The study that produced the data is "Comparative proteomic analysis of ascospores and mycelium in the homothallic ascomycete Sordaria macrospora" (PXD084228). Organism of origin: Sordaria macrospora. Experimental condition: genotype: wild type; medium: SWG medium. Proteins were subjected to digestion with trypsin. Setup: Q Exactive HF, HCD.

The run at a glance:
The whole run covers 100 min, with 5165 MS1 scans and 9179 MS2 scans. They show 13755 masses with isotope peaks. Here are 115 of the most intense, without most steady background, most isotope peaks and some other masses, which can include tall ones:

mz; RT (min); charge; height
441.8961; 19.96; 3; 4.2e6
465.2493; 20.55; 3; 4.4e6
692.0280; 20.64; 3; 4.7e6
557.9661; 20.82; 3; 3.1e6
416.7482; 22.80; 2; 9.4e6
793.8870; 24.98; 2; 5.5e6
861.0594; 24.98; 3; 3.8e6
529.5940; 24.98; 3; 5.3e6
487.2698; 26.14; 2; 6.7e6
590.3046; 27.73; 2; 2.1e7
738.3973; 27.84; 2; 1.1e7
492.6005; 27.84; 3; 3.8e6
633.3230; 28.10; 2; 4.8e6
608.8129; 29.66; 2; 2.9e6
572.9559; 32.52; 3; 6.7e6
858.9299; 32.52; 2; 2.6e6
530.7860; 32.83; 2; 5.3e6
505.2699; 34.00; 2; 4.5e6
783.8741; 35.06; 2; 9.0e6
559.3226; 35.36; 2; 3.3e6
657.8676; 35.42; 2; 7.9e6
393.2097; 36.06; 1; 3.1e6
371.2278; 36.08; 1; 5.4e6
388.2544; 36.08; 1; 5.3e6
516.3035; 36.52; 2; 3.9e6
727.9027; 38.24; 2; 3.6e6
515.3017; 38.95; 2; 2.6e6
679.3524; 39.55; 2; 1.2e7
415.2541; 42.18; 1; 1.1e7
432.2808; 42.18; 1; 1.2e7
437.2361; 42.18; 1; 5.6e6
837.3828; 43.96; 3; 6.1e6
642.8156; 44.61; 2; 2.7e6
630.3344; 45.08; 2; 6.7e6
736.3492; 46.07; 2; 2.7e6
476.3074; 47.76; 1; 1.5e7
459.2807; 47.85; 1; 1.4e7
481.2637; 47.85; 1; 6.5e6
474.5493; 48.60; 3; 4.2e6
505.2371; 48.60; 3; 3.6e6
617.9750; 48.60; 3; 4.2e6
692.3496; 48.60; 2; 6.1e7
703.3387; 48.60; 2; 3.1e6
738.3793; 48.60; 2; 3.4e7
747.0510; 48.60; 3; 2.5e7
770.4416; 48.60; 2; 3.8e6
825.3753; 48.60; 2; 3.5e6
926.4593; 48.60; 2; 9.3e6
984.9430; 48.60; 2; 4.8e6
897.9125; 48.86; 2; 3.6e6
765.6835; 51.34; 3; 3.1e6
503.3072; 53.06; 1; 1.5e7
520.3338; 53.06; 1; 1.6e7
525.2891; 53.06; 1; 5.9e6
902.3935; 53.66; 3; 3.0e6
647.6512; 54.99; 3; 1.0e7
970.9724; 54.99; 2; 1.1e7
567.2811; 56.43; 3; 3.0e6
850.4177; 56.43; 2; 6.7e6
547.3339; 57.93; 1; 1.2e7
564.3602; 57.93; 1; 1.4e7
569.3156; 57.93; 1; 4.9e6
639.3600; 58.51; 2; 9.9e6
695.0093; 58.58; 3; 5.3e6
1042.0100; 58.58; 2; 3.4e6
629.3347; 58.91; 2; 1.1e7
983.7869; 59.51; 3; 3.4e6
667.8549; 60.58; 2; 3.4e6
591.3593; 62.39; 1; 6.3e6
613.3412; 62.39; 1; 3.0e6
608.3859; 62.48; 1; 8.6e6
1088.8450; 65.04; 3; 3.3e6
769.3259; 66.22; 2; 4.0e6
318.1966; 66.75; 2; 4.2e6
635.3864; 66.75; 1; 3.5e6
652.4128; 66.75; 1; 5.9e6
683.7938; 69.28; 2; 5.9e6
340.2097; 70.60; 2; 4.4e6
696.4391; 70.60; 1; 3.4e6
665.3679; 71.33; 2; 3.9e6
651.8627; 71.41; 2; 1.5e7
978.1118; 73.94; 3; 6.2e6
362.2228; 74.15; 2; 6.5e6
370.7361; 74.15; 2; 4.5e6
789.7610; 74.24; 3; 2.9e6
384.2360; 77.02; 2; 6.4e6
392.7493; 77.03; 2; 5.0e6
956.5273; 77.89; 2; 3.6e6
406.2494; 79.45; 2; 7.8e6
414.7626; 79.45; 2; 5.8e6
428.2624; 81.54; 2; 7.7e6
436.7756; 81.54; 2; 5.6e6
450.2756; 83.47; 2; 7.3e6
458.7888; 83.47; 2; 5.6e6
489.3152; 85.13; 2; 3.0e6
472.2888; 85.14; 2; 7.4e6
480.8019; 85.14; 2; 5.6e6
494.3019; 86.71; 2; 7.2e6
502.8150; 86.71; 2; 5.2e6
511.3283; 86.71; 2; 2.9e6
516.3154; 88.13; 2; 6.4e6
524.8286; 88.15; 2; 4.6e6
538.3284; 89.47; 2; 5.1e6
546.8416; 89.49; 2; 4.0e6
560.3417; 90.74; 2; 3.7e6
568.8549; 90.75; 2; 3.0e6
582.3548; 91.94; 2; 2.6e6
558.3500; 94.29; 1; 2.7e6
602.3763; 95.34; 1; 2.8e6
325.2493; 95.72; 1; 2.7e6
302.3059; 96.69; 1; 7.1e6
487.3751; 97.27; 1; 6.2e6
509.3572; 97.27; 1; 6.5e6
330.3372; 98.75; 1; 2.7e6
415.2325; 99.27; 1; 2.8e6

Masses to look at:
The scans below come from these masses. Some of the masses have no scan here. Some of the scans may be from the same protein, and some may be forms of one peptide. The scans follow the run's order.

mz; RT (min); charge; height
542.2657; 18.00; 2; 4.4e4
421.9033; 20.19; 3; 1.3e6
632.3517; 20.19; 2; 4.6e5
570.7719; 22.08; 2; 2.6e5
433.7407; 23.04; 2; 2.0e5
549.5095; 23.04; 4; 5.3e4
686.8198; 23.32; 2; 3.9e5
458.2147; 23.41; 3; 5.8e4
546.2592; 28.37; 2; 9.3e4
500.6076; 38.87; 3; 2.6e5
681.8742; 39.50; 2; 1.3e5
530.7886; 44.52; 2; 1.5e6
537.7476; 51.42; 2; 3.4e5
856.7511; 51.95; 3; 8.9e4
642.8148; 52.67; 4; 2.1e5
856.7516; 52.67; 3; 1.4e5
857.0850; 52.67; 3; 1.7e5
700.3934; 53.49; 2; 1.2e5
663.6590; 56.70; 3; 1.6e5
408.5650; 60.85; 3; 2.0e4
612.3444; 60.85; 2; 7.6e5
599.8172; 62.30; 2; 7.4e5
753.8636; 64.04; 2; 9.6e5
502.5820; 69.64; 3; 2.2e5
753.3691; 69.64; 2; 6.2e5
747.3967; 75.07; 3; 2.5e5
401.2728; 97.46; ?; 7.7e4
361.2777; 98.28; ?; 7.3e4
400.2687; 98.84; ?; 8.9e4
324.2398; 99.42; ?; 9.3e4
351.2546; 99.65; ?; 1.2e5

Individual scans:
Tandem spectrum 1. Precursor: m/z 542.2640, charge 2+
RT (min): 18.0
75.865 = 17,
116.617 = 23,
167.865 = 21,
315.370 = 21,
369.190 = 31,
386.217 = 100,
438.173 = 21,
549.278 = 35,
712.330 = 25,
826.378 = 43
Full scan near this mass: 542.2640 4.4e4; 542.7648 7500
Interpreted peaks: 386.217 is y3, 549.278 is y4, 712.330 is y5, 826.378 is y6, 369.190 is y3-NH3
Likeliest peptide: GTVNYYPNR
Match probability: 0.99
Other contenders: none
Protein: Catalase (SMACR_04557, A0A8S8ZIV8)

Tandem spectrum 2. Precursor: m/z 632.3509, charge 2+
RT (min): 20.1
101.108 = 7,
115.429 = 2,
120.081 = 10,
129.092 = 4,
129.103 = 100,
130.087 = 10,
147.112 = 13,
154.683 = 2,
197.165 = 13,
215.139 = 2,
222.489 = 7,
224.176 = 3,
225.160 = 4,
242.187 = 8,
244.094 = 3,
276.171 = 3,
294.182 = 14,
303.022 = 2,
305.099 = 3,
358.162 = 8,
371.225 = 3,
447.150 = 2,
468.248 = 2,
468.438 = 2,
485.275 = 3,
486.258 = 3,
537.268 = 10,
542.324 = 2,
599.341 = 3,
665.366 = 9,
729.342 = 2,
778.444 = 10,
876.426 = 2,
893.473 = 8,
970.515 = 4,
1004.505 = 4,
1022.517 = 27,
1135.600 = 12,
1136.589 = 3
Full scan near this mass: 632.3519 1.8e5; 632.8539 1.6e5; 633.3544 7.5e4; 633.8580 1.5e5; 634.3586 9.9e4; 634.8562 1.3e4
Interpreted peaks: 147.112 is y1, 294.182 is y2, 537.268 is y4, 665.366 is y5, 778.444 is y6, 893.473 is y7, 1022.517 is y8, 1135.600 is y9, 242.187 is b2, 371.225 is b3, 486.258 is b4, 599.341 is b5, 970.515 is b8, 129.103 is y1-H2O, 130.087 is y1-NH3, 276.171 is y2-H2O, 1004.505 is y8-H2O, 224.176 is b2-H2O, 225.160 is b2-NH3, 468.248 is b4-H2O, 101.108 is a1, 244.094 is int(NE), 358.162 is int(IED), 485.275 is int(LKNE), 120.081 is imm F
Likeliest peptide: KIEDLKNEFK
Match probability: 0.99
Other contenders: none
Protein: Catalase (SMACR_04557, A0A8S8ZIV8)

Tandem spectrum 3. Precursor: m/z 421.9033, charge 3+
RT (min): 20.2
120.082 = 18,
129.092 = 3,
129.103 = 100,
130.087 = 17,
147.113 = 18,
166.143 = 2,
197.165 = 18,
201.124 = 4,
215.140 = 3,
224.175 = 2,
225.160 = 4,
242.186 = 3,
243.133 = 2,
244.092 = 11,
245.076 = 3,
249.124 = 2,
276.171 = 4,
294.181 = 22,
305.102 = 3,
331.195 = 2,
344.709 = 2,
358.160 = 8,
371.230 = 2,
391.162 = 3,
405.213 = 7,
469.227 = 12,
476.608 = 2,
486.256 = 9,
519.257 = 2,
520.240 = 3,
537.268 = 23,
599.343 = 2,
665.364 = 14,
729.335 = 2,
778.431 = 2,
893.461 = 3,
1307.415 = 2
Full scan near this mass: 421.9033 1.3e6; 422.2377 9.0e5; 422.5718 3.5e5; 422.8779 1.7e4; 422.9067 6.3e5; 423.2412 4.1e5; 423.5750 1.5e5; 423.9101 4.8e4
The same neutral mass as scan 2, at another charge and at about the same time. The peaks in common include scan 2's b2, b3, b4, b5, y1, y2, y4 and y5.
Interpreted peaks: 147.113 is y1, 294.181 is y2, 537.268 is y4, 665.364 is y5, 242.186 is b2, 371.230 is b3, 486.256 is b4, 599.343 is b5, 129.103 is y1-H2O, 130.087 is y1-NH3, 276.171 is y2-H2O, 405.213 is y3-H2O, 519.257 is y4-H2O, 520.240 is y4-NH3, 224.175 is b2-H2O, 225.160 is b2-NH3, 469.227 is b4-NH3, 215.140 is int(IE-CO), 243.133 is int(IE), 244.092 is int(NE), 245.076 is int(ED), 358.160 is int(IED), 391.162 is int(NEF), 120.082 is imm F
Likeliest peptide: KIEDLKNEFK
Match probability: 0.99
Other contenders: none
Protein: Catalase (SMACR_04557, A0A8S8ZIV8)

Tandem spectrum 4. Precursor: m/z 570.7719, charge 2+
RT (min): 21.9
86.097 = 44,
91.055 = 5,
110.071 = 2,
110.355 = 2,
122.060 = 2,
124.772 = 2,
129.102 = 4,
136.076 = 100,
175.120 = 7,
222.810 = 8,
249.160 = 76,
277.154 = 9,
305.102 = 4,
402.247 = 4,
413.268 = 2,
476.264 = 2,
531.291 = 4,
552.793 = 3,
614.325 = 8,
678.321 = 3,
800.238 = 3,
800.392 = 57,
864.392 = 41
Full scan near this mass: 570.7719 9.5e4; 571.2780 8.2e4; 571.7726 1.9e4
Interpreted peaks: 175.120 is y1, 402.247 is y3, 531.291 is y4, 678.321 is y5, 864.392 is y7, 277.154 is b2, 614.325 is y5-CH4SO, 800.392 is y7-CH4SO, 249.160 is a2, 86.097 is imm L/I, 136.076 is imm Y
Likeliest peptide: YIGEM(ox)ELNR
Match probability: 0.99
Other contenders: none
Protein: Catalase (SMACR_04557, A0A8S8ZIV8)

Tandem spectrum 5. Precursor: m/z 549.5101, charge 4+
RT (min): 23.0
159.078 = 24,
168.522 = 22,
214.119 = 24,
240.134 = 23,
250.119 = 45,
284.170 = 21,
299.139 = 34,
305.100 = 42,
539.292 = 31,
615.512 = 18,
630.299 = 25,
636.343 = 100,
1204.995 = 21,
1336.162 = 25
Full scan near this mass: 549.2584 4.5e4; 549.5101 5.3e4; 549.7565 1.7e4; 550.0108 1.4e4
Interpreted peaks: 284.170 is y2, 539.292 is y5, 636.343 is y6, 159.078 is b2, 240.134 is b3-H2O, 214.119 is int(VN), 630.299 is int(PNRFD)
Likeliest peptide: GTVNYYPNRFDAC(cam)PPASHK at M+1
Match probability: 0.55
Other contenders: none
Protein: Catalase (SMACR_04557, A0A8S8ZIV8), if the peptide is right

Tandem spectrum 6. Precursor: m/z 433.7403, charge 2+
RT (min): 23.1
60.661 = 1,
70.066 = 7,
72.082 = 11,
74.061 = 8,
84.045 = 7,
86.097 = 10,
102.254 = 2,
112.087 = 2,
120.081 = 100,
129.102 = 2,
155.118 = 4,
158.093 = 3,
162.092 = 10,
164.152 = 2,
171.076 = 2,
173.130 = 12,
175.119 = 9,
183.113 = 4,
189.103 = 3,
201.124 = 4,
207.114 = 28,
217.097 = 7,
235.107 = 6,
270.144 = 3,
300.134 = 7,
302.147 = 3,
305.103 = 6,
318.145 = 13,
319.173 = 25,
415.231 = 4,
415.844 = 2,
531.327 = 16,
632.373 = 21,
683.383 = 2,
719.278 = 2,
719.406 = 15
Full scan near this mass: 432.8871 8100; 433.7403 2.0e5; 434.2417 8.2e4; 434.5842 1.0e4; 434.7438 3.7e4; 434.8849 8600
Interpreted peaks: 175.119 is y1, 319.173 is y3, 531.327 is y5, 632.373 is y6, 719.406 is y7, 235.107 is b2, 158.093 is y1-NH3, 302.147 is y3-NH3, 415.231 is y4-NH3, 217.097 is b2-H2O, 318.145 is b3-H2O, 207.114 is a2, 173.130 is int(TV-CO), 183.113 is int(TV-H2O), 201.124 is int(TV), 72.082 is imm V, 74.061 is imm T, 86.097 is imm L/I, 112.087 is imm R-NH3, 120.081 is imm F
Likeliest peptide: FSTVLGSR
Match probability: 0.99
Other contenders: none
Protein: Catalase (SMACR_04557, A0A8S8ZIV8)

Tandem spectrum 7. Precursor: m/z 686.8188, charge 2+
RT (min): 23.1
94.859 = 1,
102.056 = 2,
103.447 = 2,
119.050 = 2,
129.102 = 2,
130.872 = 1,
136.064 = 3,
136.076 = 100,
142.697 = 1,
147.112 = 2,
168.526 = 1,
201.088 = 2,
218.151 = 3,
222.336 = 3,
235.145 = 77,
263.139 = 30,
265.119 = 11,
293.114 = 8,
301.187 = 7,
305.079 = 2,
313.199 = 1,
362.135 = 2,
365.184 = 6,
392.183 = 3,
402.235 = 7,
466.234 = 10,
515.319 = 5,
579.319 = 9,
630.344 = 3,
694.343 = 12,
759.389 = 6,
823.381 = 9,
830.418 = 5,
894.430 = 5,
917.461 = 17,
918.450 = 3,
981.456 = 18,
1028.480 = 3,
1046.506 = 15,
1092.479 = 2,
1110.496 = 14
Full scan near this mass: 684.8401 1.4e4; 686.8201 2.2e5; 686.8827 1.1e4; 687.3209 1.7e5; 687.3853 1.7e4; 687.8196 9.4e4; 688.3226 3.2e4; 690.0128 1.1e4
Interpreted peaks: 147.112 is y1, 218.151 is y2, 365.184 is y3, 466.234 is y4, 579.319 is y5, 694.343 is y6, 823.381 is y7, 894.430 is y8, 981.456 is y9, 1110.496 is y10, 263.139 is b2, 392.183 is b3, 129.102 is y1-H2O, 301.187 is y3-CH4SO, 402.235 is y4-CH4SO, 515.319 is y5-CH4SO, 630.344 is y6-CH4SO, 759.389 is y7-CH4SO, 917.461 is y9-CH4SO, 1046.506 is y10-CH4SO, 1092.479 is y10-H2O, 235.145 is a2, 201.088 is int(AE), 265.119 is int(YE-CO), 293.114 is int(YE), 102.056 is imm E, 136.076 is imm Y
Likeliest peptide: VYESAEDLTM(ox)AK
Match probability: 0.99
Other contenders: none
Protein: Catalase (SMACR_04557, A0A8S8ZIV8)

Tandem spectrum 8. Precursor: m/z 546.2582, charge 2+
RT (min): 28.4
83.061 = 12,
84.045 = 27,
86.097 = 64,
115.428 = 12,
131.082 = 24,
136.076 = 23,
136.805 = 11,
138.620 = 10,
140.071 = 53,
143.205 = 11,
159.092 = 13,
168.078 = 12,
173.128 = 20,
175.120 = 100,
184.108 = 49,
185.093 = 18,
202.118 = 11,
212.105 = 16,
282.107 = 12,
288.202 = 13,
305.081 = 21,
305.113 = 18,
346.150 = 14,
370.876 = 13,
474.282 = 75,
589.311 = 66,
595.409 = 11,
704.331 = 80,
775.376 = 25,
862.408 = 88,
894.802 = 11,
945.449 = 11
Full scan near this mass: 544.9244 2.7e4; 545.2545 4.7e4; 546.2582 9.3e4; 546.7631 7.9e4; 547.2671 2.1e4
Interpreted peaks: 175.120 is y1, 288.202 is y2, 474.282 is y3, 589.311 is y4, 704.331 is y5, 775.376 is y6, 862.408 is y7, 945.449 is y8-H2O, 212.105 is b2-H2O, 202.118 is a2, 84.045 is imm Q-NH3, 86.097 is imm L/I, 159.092 is imm W
Likeliest peptide: QTSADDWLR
Match probability: 0.99
Other contenders: none
Protein: Catalase (SMACR_04557, A0A8S8ZIV8)

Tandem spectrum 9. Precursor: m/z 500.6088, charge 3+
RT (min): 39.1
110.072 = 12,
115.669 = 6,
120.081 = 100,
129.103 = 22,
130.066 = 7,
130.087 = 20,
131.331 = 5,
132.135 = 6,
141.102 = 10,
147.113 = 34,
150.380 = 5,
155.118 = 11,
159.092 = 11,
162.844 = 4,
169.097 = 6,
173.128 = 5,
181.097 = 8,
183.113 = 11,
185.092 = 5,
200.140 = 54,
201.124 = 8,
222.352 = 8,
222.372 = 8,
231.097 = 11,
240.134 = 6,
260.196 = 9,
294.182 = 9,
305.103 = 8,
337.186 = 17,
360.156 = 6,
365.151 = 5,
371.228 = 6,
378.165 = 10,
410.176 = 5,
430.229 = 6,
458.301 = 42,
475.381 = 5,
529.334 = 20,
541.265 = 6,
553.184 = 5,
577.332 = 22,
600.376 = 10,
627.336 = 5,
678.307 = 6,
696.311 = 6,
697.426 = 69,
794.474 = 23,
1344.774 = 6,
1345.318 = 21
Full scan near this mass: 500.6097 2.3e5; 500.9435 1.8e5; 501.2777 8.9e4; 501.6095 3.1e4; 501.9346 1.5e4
Interpreted peaks: 147.113 is y1, 260.196 is y2, 458.301 is y4, 529.334 is y5, 600.376 is y6, 697.426 is y7, 794.474 is y8, 201.124 is b2, 430.229 is b4, 129.103 is y1-H2O, 130.087 is y1-NH3, 183.113 is b2-H2O, 541.265 is b5-H2O, 173.128 is a2, 141.102 is int(PA-CO), 169.097 is int(PA), 231.097 is int(TE), 240.134 is int(PAA), 337.186 is int(PPAA), 360.156 is int(TEF-H2O), 378.165 is int(TEF), 120.081 is imm F
Likeliest peptide: LSQTEFPPAAPTIK
Match probability: 0.99
Other contenders: none
Protein: Catalase (SMACR_04557, A0A8S8ZIV8)

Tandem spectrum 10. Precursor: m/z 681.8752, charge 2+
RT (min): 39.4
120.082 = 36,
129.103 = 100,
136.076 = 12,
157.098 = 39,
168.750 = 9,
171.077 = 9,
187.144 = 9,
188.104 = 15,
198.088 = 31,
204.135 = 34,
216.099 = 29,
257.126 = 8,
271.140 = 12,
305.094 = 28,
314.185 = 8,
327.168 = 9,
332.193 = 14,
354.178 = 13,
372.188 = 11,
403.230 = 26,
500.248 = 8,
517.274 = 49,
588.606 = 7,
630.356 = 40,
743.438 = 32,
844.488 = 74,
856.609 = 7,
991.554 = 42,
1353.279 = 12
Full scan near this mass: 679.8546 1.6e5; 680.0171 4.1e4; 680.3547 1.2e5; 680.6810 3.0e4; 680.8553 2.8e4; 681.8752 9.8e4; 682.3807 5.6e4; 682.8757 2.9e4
Interpreted peaks: 204.135 is y2, 332.193 is y3, 403.230 is y4, 517.274 is y5, 630.356 is y6, 743.438 is y7, 844.488 is y8, 991.554 is y9, 157.098 is b2, 271.140 is b3, 372.188 is b4, 314.185 is y3-H2O, 500.248 is y5-NH3, 354.178 is b4-H2O, 129.103 is a2, 188.104 is int(NT-CO), 198.088 is int(NT-H2O), 216.099 is int(NT), 257.126 is int(AQG), 120.082 is imm F
Likeliest peptide: GVNTFTLINAQGK
Match probability: 0.99
Other contenders: none
Protein: Catalase (SMACR_04557, A0A8S8ZIV8)

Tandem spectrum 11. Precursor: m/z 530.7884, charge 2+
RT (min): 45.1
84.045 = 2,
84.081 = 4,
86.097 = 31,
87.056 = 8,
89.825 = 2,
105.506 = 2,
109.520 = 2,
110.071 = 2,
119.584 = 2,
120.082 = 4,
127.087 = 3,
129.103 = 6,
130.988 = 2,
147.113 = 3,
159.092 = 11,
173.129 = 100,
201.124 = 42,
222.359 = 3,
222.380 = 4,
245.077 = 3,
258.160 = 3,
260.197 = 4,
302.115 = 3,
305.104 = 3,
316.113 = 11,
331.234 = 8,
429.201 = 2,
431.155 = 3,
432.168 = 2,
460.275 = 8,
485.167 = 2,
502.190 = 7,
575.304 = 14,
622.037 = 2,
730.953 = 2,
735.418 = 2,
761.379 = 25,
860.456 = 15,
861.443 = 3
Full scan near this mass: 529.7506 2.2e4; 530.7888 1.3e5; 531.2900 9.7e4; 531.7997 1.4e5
Interpreted peaks: 147.113 is y1, 260.197 is y2, 331.234 is y3, 460.275 is y4, 575.304 is y5, 761.379 is y6, 860.456 is y7, 201.124 is b2, 129.103 is y1-H2O, 173.129 is a2, 245.077 is int(DE), 302.115 is int(WD), 316.113 is int(DEA), 429.201 is int(DEAL), 431.155 is int(WDE), 502.190 is int(WDEA), 84.045 is imm E-H2O, 84.081 is imm K-NH3, 86.097 is imm L/I, 159.092 is imm W
Likeliest peptide: SLVWDEALK
Match probability: 0.99
Other contenders: none
Protein: Catalase (SMACR_04557, A0A8S8ZIV8)

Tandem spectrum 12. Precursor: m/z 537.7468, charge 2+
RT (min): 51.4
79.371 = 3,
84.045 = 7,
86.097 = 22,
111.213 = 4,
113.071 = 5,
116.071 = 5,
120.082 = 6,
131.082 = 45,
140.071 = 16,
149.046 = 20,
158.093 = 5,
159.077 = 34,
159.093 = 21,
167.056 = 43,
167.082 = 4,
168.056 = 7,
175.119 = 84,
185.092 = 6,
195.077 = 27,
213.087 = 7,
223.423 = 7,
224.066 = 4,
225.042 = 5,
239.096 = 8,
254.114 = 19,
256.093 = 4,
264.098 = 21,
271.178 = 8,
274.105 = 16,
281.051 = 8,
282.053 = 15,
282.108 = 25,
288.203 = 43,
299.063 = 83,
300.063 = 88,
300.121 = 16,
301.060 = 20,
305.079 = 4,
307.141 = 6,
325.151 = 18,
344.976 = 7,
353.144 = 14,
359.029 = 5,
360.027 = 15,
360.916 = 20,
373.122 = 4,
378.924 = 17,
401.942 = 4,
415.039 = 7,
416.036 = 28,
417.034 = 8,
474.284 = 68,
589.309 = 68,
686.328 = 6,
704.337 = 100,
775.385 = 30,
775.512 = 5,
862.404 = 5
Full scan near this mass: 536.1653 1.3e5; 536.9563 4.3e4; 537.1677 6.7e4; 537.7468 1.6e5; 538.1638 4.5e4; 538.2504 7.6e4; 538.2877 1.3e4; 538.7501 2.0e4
Compared with scan 8, the neutral mass is about 17.02 Da lighter. Recurring here: that scan's y1, y2, y3, y4, y5 and y7.
Interpreted peaks: 175.119 is y1, 288.203 is y2, 474.284 is y3, 589.309 is y4, 704.337 is y5, 862.404 is y7, 213.087 is b2, 300.121 is b3, 158.093 is y1-NH3, 271.178 is y2-NH3, 686.328 is y5-H2O, 195.077 is b2-H2O, 282.108 is b3-H2O, 353.144 is b4-H2O, 84.045 is a1, 185.092 is a2, 131.082 is int(SA-CO), 159.077 is int(SA), 256.093 is int(SAD-H2O), 274.105 is int(SAD), 86.097 is imm L/I, 159.093 is imm W
Likeliest peptide: (pyro)-QTSADDWLR
Match probability: 0.99
Other contenders: none
Protein: Catalase (SMACR_04557, A0A8S8ZIV8)

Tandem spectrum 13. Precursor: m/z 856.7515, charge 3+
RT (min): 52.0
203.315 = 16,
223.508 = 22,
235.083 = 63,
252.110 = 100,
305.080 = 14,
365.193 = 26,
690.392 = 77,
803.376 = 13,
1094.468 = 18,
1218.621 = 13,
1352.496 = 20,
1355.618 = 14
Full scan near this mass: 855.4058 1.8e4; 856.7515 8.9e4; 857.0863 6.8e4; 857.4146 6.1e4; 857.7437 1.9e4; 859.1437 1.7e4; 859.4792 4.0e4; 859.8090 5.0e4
Interpreted peaks: 690.392 is y6, 252.110 is b2, 365.193 is b3, 235.083 is b2-NH3
Likeliest peptide: NHIINALGFELDHC(cam)EDPVVYGR
Match probability: 0.60
Other contenders: none
Protein: Catalase (SMACR_04557, A0A8S8ZIV8), if the peptide is right

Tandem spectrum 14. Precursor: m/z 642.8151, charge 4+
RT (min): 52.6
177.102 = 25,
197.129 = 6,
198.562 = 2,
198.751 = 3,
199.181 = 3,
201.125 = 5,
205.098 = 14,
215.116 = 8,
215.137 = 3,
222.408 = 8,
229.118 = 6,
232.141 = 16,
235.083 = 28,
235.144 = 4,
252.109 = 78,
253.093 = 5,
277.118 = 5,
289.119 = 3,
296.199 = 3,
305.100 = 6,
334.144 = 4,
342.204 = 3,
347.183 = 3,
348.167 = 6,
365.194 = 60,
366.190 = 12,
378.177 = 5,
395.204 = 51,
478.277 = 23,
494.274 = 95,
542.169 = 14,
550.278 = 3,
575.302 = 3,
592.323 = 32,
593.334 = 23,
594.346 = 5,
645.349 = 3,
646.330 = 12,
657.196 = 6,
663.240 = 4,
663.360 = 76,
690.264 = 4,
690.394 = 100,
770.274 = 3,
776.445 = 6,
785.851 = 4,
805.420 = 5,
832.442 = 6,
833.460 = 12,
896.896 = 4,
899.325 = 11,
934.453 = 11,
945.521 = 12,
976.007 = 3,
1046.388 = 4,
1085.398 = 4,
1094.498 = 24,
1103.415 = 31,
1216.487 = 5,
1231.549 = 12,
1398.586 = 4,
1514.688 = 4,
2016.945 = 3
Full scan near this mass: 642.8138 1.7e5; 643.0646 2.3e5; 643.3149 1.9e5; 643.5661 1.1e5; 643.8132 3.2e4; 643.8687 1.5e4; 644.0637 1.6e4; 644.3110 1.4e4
Interpreted peaks: 232.141 is y2, 395.204 is y3, 494.274 is y4, 593.334 is y5, 690.394 is y6, 805.420 is y7, 934.453 is y8, 1094.498 is y9, 1231.549 is y10, 896.896 is y15²⁺, 252.109 is b2, 365.194 is b3, 478.277 is b4, 592.323 is b5, 663.360 is b6, 776.445 is b7, 833.460 is b8, 215.116 is y2-NH3, 378.177 is y3-NH3, 785.851 is y13-H2O²⁺, 235.083 is b2-NH3, 347.183 is b3-H2O, 348.167 is b3-NH3, 575.302 is b5-NH3, 645.349 is b6-H2O, 646.330 is b6-NH3, 177.102 is int(GF-CO), 197.129 is int(PV), 201.125 is int(LD-CO), 205.098 is int(GF), 229.118 is int(LD), 253.093 is int(DH), 277.118 is int(FE), 296.199 is int(PVV), 542.169 is int(DHC(cam)E)
Likeliest peptide: NHIINALGFELDHC(cam)EDPVVYGR
Match probability: 0.99
Other contenders: none
Protein: Catalase (SMACR_04557, A0A8S8ZIV8)

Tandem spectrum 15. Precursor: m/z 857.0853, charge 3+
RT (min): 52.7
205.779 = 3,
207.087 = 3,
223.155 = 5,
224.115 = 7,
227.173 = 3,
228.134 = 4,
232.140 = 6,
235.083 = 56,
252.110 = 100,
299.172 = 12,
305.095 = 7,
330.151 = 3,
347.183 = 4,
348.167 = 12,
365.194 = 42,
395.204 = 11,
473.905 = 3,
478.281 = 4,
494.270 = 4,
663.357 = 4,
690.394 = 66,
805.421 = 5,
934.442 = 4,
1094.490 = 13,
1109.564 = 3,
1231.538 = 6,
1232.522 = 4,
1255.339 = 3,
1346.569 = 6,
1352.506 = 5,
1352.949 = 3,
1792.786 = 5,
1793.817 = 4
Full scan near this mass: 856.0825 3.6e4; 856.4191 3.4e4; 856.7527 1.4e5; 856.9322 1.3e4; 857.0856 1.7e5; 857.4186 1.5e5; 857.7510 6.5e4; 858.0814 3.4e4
Interpreted peaks: 232.140 is y2, 395.204 is y3, 494.270 is y4, 690.394 is y6, 805.421 is y7, 1094.490 is y9, 1231.538 is y10, 1346.569 is y11, 1792.786 is y15, 252.110 is b2, 365.194 is b3, 478.281 is b4, 663.357 is b6, 1109.564 is b10, 235.083 is b2-NH3, 347.183 is b3-H2O, 348.167 is b3-NH3, 224.115 is a2, 227.173 is int(II), 228.134 is int(IN), 299.172 is int(INA)
Likeliest peptide: NHIINALGFELDHC(cam)EDPVVYGR at M+1
Match probability: 0.99
Other contenders: none
Protein: Catalase (SMACR_04557, A0A8S8ZIV8)

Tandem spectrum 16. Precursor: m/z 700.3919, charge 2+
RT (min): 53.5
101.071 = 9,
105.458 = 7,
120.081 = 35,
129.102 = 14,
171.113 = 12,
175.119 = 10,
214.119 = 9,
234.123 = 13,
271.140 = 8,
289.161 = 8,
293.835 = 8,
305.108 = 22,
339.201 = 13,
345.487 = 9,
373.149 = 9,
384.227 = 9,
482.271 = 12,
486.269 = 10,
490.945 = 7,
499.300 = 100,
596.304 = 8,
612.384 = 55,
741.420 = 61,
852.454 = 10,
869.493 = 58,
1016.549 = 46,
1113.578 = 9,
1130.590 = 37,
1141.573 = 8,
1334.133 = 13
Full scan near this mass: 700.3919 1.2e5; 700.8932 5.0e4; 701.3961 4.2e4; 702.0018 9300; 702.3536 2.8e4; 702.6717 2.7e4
Interpreted peaks: 175.119 is y1, 289.161 is y2, 499.300 is y4, 612.384 is y5, 741.420 is y6, 869.493 is y7, 1016.549 is y8, 1130.590 is y9, 171.113 is b2, 384.227 is b4, 482.271 is y4-NH3, 852.454 is y7-NH3, 1113.578 is y9-NH3, 214.119 is int(VN), 271.140 is int(GVN), 101.071 is imm Q, 120.081 is imm F
Likeliest peptide: LGVNFQELPINR
Match probability: 0.99
Other contenders: none
Protein: Catalase (SMACR_04557, A0A8S8ZIV8)

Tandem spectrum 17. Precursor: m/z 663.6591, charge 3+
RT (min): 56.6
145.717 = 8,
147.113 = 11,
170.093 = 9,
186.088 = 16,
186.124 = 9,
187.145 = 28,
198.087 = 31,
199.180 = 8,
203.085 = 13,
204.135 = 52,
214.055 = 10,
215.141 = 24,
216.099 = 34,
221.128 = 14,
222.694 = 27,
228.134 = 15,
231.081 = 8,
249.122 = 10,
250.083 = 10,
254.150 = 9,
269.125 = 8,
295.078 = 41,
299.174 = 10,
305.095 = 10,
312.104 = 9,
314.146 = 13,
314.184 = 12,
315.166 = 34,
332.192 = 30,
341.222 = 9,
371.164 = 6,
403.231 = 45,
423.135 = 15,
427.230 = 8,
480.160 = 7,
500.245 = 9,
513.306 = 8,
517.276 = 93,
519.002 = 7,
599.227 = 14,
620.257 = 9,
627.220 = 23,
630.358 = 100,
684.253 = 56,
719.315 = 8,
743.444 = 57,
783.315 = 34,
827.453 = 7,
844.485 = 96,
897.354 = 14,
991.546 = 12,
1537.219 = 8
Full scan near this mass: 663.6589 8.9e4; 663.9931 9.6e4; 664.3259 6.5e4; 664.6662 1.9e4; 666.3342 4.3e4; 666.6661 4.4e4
Against scan 10, the neutral mass is about 626.22 Da heavier. Recurring here: that scan's y2, y3, y4, y5, y6, y7, y8 and y9. Moved by the same mass: scan 10's b2 to 783.315 (b7 here), b3 to 897.354 (b8 here).
Interpreted peaks: 147.113 is y1, 204.135 is y2, 332.192 is y3, 403.231 is y4, 517.276 is y5, 630.358 is y6, 743.444 is y7, 844.485 is y8, 991.546 is y9, 295.078 is b2, 423.135 is b3, 480.160 is b4, 627.220 is b5, 684.253 is b6, 783.315 is b7, 897.354 is b8, 186.124 is y2-H2O, 314.184 is y3-H2O, 315.166 is y3-NH3, 500.245 is y5-NH3, 827.453 is y8-NH3, 231.081 is b2-CH4SO, 719.315 is b7-CH4SO, 186.088 is int(QG), 187.145 is int(TL-CO), 198.087 is int(NT-H2O), 215.141 is int(TL), 216.099 is int(NT), 221.128 is int(TF-CO), 228.134 is int(IN), 249.122 is int(TF), 299.174 is int(INA), 314.146 is int(NAQ), 427.230 is int(INAQ)
Likeliest peptide: M(ox)M(ox)QGFGVNTFTLINAQGK
Match probability: 0.99
Other contenders: none
Protein: Catalase (SMACR_04557, A0A8S8ZIV8)

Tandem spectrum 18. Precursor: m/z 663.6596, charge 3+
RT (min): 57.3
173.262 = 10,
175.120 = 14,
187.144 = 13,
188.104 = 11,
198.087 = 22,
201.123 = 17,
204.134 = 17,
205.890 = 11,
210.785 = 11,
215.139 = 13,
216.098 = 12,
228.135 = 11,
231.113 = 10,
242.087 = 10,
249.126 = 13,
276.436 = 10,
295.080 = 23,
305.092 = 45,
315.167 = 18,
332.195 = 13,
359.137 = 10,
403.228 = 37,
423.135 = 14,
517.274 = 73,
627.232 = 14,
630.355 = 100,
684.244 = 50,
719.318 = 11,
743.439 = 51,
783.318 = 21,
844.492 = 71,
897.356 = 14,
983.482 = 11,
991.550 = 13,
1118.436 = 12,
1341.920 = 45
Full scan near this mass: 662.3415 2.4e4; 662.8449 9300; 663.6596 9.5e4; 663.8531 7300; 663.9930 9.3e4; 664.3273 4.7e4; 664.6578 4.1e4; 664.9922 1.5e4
The same precursor as scan 17. Shared peaks include that scan's y2, y3, y4, y5, y6, y7, y8 and y9.
Interpreted peaks: 204.134 is y2, 332.195 is y3, 403.228 is y4, 517.274 is y5, 630.355 is y6, 743.439 is y7, 844.492 is y8, 991.550 is y9, 295.080 is b2, 423.135 is b3, 627.232 is b5, 684.244 is b6, 783.318 is b7, 897.356 is b8, 315.167 is y3-NH3, 359.137 is b3-CH4SO, 719.318 is b7-CH4SO, 187.144 is int(TL-CO), 188.104 is int(NT-CO), 198.087 is int(NT-H2O), 215.139 is int(TL), 216.098 is int(NT), 228.135 is int(IN)
Likeliest peptide: M(ox)M(ox)QGFGVNTFTLINAQGK
Match probability: 0.99
Other contenders: none
Protein: Catalase (SMACR_04557, A0A8S8ZIV8)

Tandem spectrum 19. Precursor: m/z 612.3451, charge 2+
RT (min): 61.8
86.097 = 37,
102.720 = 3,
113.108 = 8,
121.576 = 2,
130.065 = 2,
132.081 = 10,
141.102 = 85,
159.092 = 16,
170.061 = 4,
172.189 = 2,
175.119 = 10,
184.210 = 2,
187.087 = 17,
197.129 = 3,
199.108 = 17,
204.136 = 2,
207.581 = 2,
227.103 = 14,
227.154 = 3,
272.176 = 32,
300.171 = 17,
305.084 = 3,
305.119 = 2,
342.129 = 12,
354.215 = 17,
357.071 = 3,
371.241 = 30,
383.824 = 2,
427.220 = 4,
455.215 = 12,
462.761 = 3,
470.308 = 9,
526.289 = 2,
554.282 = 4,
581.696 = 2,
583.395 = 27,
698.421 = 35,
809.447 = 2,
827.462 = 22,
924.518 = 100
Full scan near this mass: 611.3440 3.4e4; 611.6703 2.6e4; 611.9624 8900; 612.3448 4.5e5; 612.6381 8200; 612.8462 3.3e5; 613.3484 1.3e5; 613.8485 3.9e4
Interpreted peaks: 175.119 is y1, 371.241 is y3, 470.308 is y4, 583.395 is y5, 698.421 is y6, 827.462 is y7, 924.518 is y8, 462.761 is y8²⁺, 300.171 is b2, 354.215 is y3-NH3, 809.447 is y7-H2O, 272.176 is a2, 197.129 is int(VP), 199.108 is int(PE-CO), 227.103 is int(PE), 342.129 is int(PED), 455.215 is int(PEDL), 554.282 is int(PEDLV), 86.097 is imm L/I, 159.092 is imm W
Likeliest peptide: IWPEDLVPVR
Match probability: 0.99
Other contenders: none
Protein: Catalase (SMACR_04557, A0A8S8ZIV8)

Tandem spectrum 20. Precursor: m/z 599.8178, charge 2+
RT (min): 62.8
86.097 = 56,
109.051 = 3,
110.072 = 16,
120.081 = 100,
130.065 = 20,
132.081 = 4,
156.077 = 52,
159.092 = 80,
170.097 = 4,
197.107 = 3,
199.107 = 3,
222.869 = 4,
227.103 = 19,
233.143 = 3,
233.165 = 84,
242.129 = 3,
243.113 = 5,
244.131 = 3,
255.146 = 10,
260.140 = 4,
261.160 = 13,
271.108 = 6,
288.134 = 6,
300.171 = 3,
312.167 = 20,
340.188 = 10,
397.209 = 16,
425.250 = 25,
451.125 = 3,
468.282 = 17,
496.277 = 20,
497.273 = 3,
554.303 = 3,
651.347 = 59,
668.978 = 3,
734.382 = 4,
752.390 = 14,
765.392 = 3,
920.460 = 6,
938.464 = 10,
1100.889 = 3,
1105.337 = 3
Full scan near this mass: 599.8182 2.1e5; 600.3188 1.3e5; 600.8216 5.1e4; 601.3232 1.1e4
Interpreted peaks: 156.077 is y1, 255.146 is y2, 312.167 is y3, 425.250 is y4, 554.303 is y5, 651.347 is y6, 752.390 is y7, 938.464 is y8, 261.160 is b2, 734.382 is y7-H2O, 920.460 is y8-H2O, 233.165 is a2, 199.107 is int(TP), 227.103 is int(PE), 260.140 is int(WT-CO), 288.134 is int(WT), 300.171 is int(IW), 340.188 is int(PEL), 397.209 is int(PELG), 496.277 is int(PELGV), 86.097 is imm L/I, 110.072 is imm H, 120.081 is imm F, 159.092 is imm W
Likeliest peptide: FIWTPELGVH
Match probability: 0.99
Other contenders: none
Protein: Catalase (SMACR_04557, A0A8S8ZIV8)

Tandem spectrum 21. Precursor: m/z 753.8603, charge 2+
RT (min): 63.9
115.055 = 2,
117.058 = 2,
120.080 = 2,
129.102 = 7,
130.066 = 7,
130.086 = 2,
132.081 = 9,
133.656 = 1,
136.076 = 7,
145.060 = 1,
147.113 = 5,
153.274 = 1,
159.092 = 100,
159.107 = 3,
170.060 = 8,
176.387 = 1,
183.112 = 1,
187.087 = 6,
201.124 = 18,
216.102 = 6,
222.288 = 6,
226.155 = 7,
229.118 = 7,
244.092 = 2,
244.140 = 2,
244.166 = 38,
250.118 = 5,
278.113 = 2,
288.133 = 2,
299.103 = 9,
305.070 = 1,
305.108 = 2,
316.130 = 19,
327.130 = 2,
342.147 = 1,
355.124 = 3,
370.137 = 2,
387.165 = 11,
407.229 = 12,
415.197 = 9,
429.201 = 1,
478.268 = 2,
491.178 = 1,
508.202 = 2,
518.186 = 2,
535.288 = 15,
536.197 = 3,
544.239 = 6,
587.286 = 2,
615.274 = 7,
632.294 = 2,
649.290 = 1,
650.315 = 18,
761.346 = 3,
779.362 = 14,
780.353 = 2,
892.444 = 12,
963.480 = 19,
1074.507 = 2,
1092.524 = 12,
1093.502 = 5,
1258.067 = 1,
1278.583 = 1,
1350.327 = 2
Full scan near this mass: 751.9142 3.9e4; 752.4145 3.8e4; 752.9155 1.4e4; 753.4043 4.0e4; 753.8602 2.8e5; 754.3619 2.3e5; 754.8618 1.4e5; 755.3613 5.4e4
Interpreted peaks: 147.113 is y1, 244.166 is y2, 407.229 is y3, 478.268 is y4, 535.288 is y5, 650.315 is y6, 779.362 is y7, 892.444 is y8, 963.480 is y9, 1092.524 is y10, 229.118 is b2, 415.197 is b3, 544.239 is b4, 615.274 is b5, 129.102 is y1-H2O, 130.086 is y1-NH3, 226.155 is y2-H2O, 761.346 is y7-H2O, 1074.507 is y10-H2O, 201.124 is a2, 587.286 is a5, 244.092 is int(N(deam)GA), 288.133 is int(WE-CO), 316.130 is int(WE), 387.165 is int(WEA), 429.201 is int(AIEN(deam)), 136.076 is imm Y, 159.092 is imm W
Likeliest peptide: DLWEAIEN(deam)GAYPK
Match probability: 0.99
Other contenders: none
Protein: Catalase (SMACR_04557, A0A8S8ZIV8)

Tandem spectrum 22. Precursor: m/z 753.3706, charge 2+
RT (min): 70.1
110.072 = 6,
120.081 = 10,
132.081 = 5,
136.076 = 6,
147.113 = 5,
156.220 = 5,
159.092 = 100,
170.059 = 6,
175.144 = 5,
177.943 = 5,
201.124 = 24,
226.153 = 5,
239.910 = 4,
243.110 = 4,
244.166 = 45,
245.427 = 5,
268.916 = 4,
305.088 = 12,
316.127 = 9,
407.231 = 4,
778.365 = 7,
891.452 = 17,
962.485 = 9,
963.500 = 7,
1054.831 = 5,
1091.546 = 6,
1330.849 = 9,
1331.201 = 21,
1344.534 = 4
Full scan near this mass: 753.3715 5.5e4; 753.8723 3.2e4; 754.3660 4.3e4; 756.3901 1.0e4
Compared with scan 21, this peptide measures about 0.98 Da lighter. The peaks in common include that scan's y1, y2 and y3. Moved by the same mass: scan 21's y7 to 778.365, y8 to 891.452, y9 to 962.485, y10 to 1091.546.
Interpreted peaks: 147.113 is y1, 244.166 is y2, 407.231 is y3, 778.365 is y7, 891.452 is y8, 962.485 is y9, 1091.546 is y10, 201.124 is a2, 243.110 is int(NGA), 316.127 is int(WE), 136.076 is imm Y, 159.092 is imm W
Likeliest peptide: DLWEAIENGAYPK
Match probability: 0.99
Other contenders: none
Protein: Catalase (SMACR_04557, A0A8S8ZIV8)

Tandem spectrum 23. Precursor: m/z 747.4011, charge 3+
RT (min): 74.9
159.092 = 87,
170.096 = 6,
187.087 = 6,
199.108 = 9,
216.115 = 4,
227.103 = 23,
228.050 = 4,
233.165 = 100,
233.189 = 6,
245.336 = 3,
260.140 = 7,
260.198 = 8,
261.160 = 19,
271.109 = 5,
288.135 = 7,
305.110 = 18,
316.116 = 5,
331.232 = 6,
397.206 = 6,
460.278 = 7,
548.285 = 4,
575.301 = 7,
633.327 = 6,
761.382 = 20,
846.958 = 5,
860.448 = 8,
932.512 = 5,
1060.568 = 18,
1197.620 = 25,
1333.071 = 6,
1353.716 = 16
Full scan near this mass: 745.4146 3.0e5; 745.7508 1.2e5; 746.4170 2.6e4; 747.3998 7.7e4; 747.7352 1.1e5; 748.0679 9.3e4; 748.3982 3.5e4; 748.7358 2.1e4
Against scan 20, this peptide measures about 1041.56 Da heavier. Recurring here: scan 20's b2. Moved by the same mass: scan 20's y1 to 1197.620 (y10 here), y3 to 1353.716 (y12 here).
Interpreted peaks: 260.198 is y2, 331.232 is y3, 460.278 is y4, 575.301 is y5, 761.382 is y6, 860.448 is y7, 1060.568 is y9, 1197.620 is y10, 1353.716 is y12, 846.958 is y15²⁺, 261.160 is b2, 548.285 is b4, 233.165 is a2, 199.108 is int(TP), 227.103 is int(PE), 260.140 is int(WT-CO), 288.135 is int(WT), 316.116 is int(DEA), 397.206 is int(PELG), 159.092 is imm W
Likeliest peptide: FIWTPELGVHSLVWDEALK
Match probability: 0.99
Other contenders: none
Protein: Catalase (SMACR_04557, A0A8S8ZIV8)

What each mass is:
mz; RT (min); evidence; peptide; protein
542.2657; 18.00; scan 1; GTVNYYPNR; Catalase (A0A8S8ZIV8)
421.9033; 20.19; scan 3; KIEDLKNEFK; Catalase (A0A8S8ZIV8)
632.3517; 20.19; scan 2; KIEDLKNEFK; Catalase (A0A8S8ZIV8)
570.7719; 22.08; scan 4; YIGEM(ox)ELNR; Catalase (A0A8S8ZIV8)
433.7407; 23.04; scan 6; FSTVLGSR; Catalase (A0A8S8ZIV8)
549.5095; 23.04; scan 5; GTVNYYPNRFDAC(cam)PPASHK at M+1 (uncertain); Catalase (A0A8S8ZIV8), if the peptide is right
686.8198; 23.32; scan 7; VYESAEDLTM(ox)AK; Catalase (A0A8S8ZIV8)
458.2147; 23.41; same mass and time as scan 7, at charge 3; VYESAEDLTM(ox)AK; Catalase (A0A8S8ZIV8)
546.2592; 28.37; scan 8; QTSADDWLR; Catalase (A0A8S8ZIV8)
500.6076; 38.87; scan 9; LSQTEFPPAAPTIK; Catalase (A0A8S8ZIV8)
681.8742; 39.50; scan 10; GVNTFTLINAQGK; Catalase (A0A8S8ZIV8)
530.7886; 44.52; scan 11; SLVWDEALK; Catalase (A0A8S8ZIV8)
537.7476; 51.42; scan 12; (pyro)-QTSADDWLR; Catalase (A0A8S8ZIV8)
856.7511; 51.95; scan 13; NHIINALGFELDHC(cam)EDPVVYGR (uncertain); Catalase (A0A8S8ZIV8), if the peptide is right
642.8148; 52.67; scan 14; NHIINALGFELDHC(cam)EDPVVYGR; Catalase (A0A8S8ZIV8)
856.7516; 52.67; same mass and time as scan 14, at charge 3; NHIINALGFELDHC(cam)EDPVVYGR; Catalase (A0A8S8ZIV8)
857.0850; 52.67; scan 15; NHIINALGFELDHC(cam)EDPVVYGR at M+1; Catalase (A0A8S8ZIV8)
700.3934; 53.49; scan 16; LGVNFQELPINR; Catalase (A0A8S8ZIV8)
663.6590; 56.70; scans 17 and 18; M(ox)M(ox)QGFGVNTFTLINAQGK; Catalase (A0A8S8ZIV8)
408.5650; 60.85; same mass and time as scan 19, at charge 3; IWPEDLVPVR; Catalase (A0A8S8ZIV8)
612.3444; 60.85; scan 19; IWPEDLVPVR; Catalase (A0A8S8ZIV8)
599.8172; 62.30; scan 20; FIWTPELGVH; Catalase (A0A8S8ZIV8)
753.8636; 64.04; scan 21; DLWEAIEN(deam)GAYPK; Catalase (A0A8S8ZIV8)
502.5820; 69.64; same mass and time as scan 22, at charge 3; DLWEAIENGAYPK; Catalase (A0A8S8ZIV8)
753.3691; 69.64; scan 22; DLWEAIENGAYPK; Catalase (A0A8S8ZIV8)
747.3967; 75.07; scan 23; FIWTPELGVHSLVWDEALK; Catalase (A0A8S8ZIV8)
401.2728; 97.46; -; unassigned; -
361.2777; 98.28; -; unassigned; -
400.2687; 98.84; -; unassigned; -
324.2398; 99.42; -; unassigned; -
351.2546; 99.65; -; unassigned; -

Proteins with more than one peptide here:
- Scans 1, 2, 3, 4, 6, 7, 8, 9, 10, 11, 12, 14, 15, 16, 17, 18, 19, 20, 21, 22 and 23: 16 peptides of Catalase (SMACR_04557, A0A8S8ZIV8). These scans cover residues 53-62, 78-86, 133-144, 159-166, 261-278, 284-302, 314-326, 352-370, 416-427, 448-456, 509-530 and 570-583 of its 765 residues. Scans 5 and 13 may belong here too.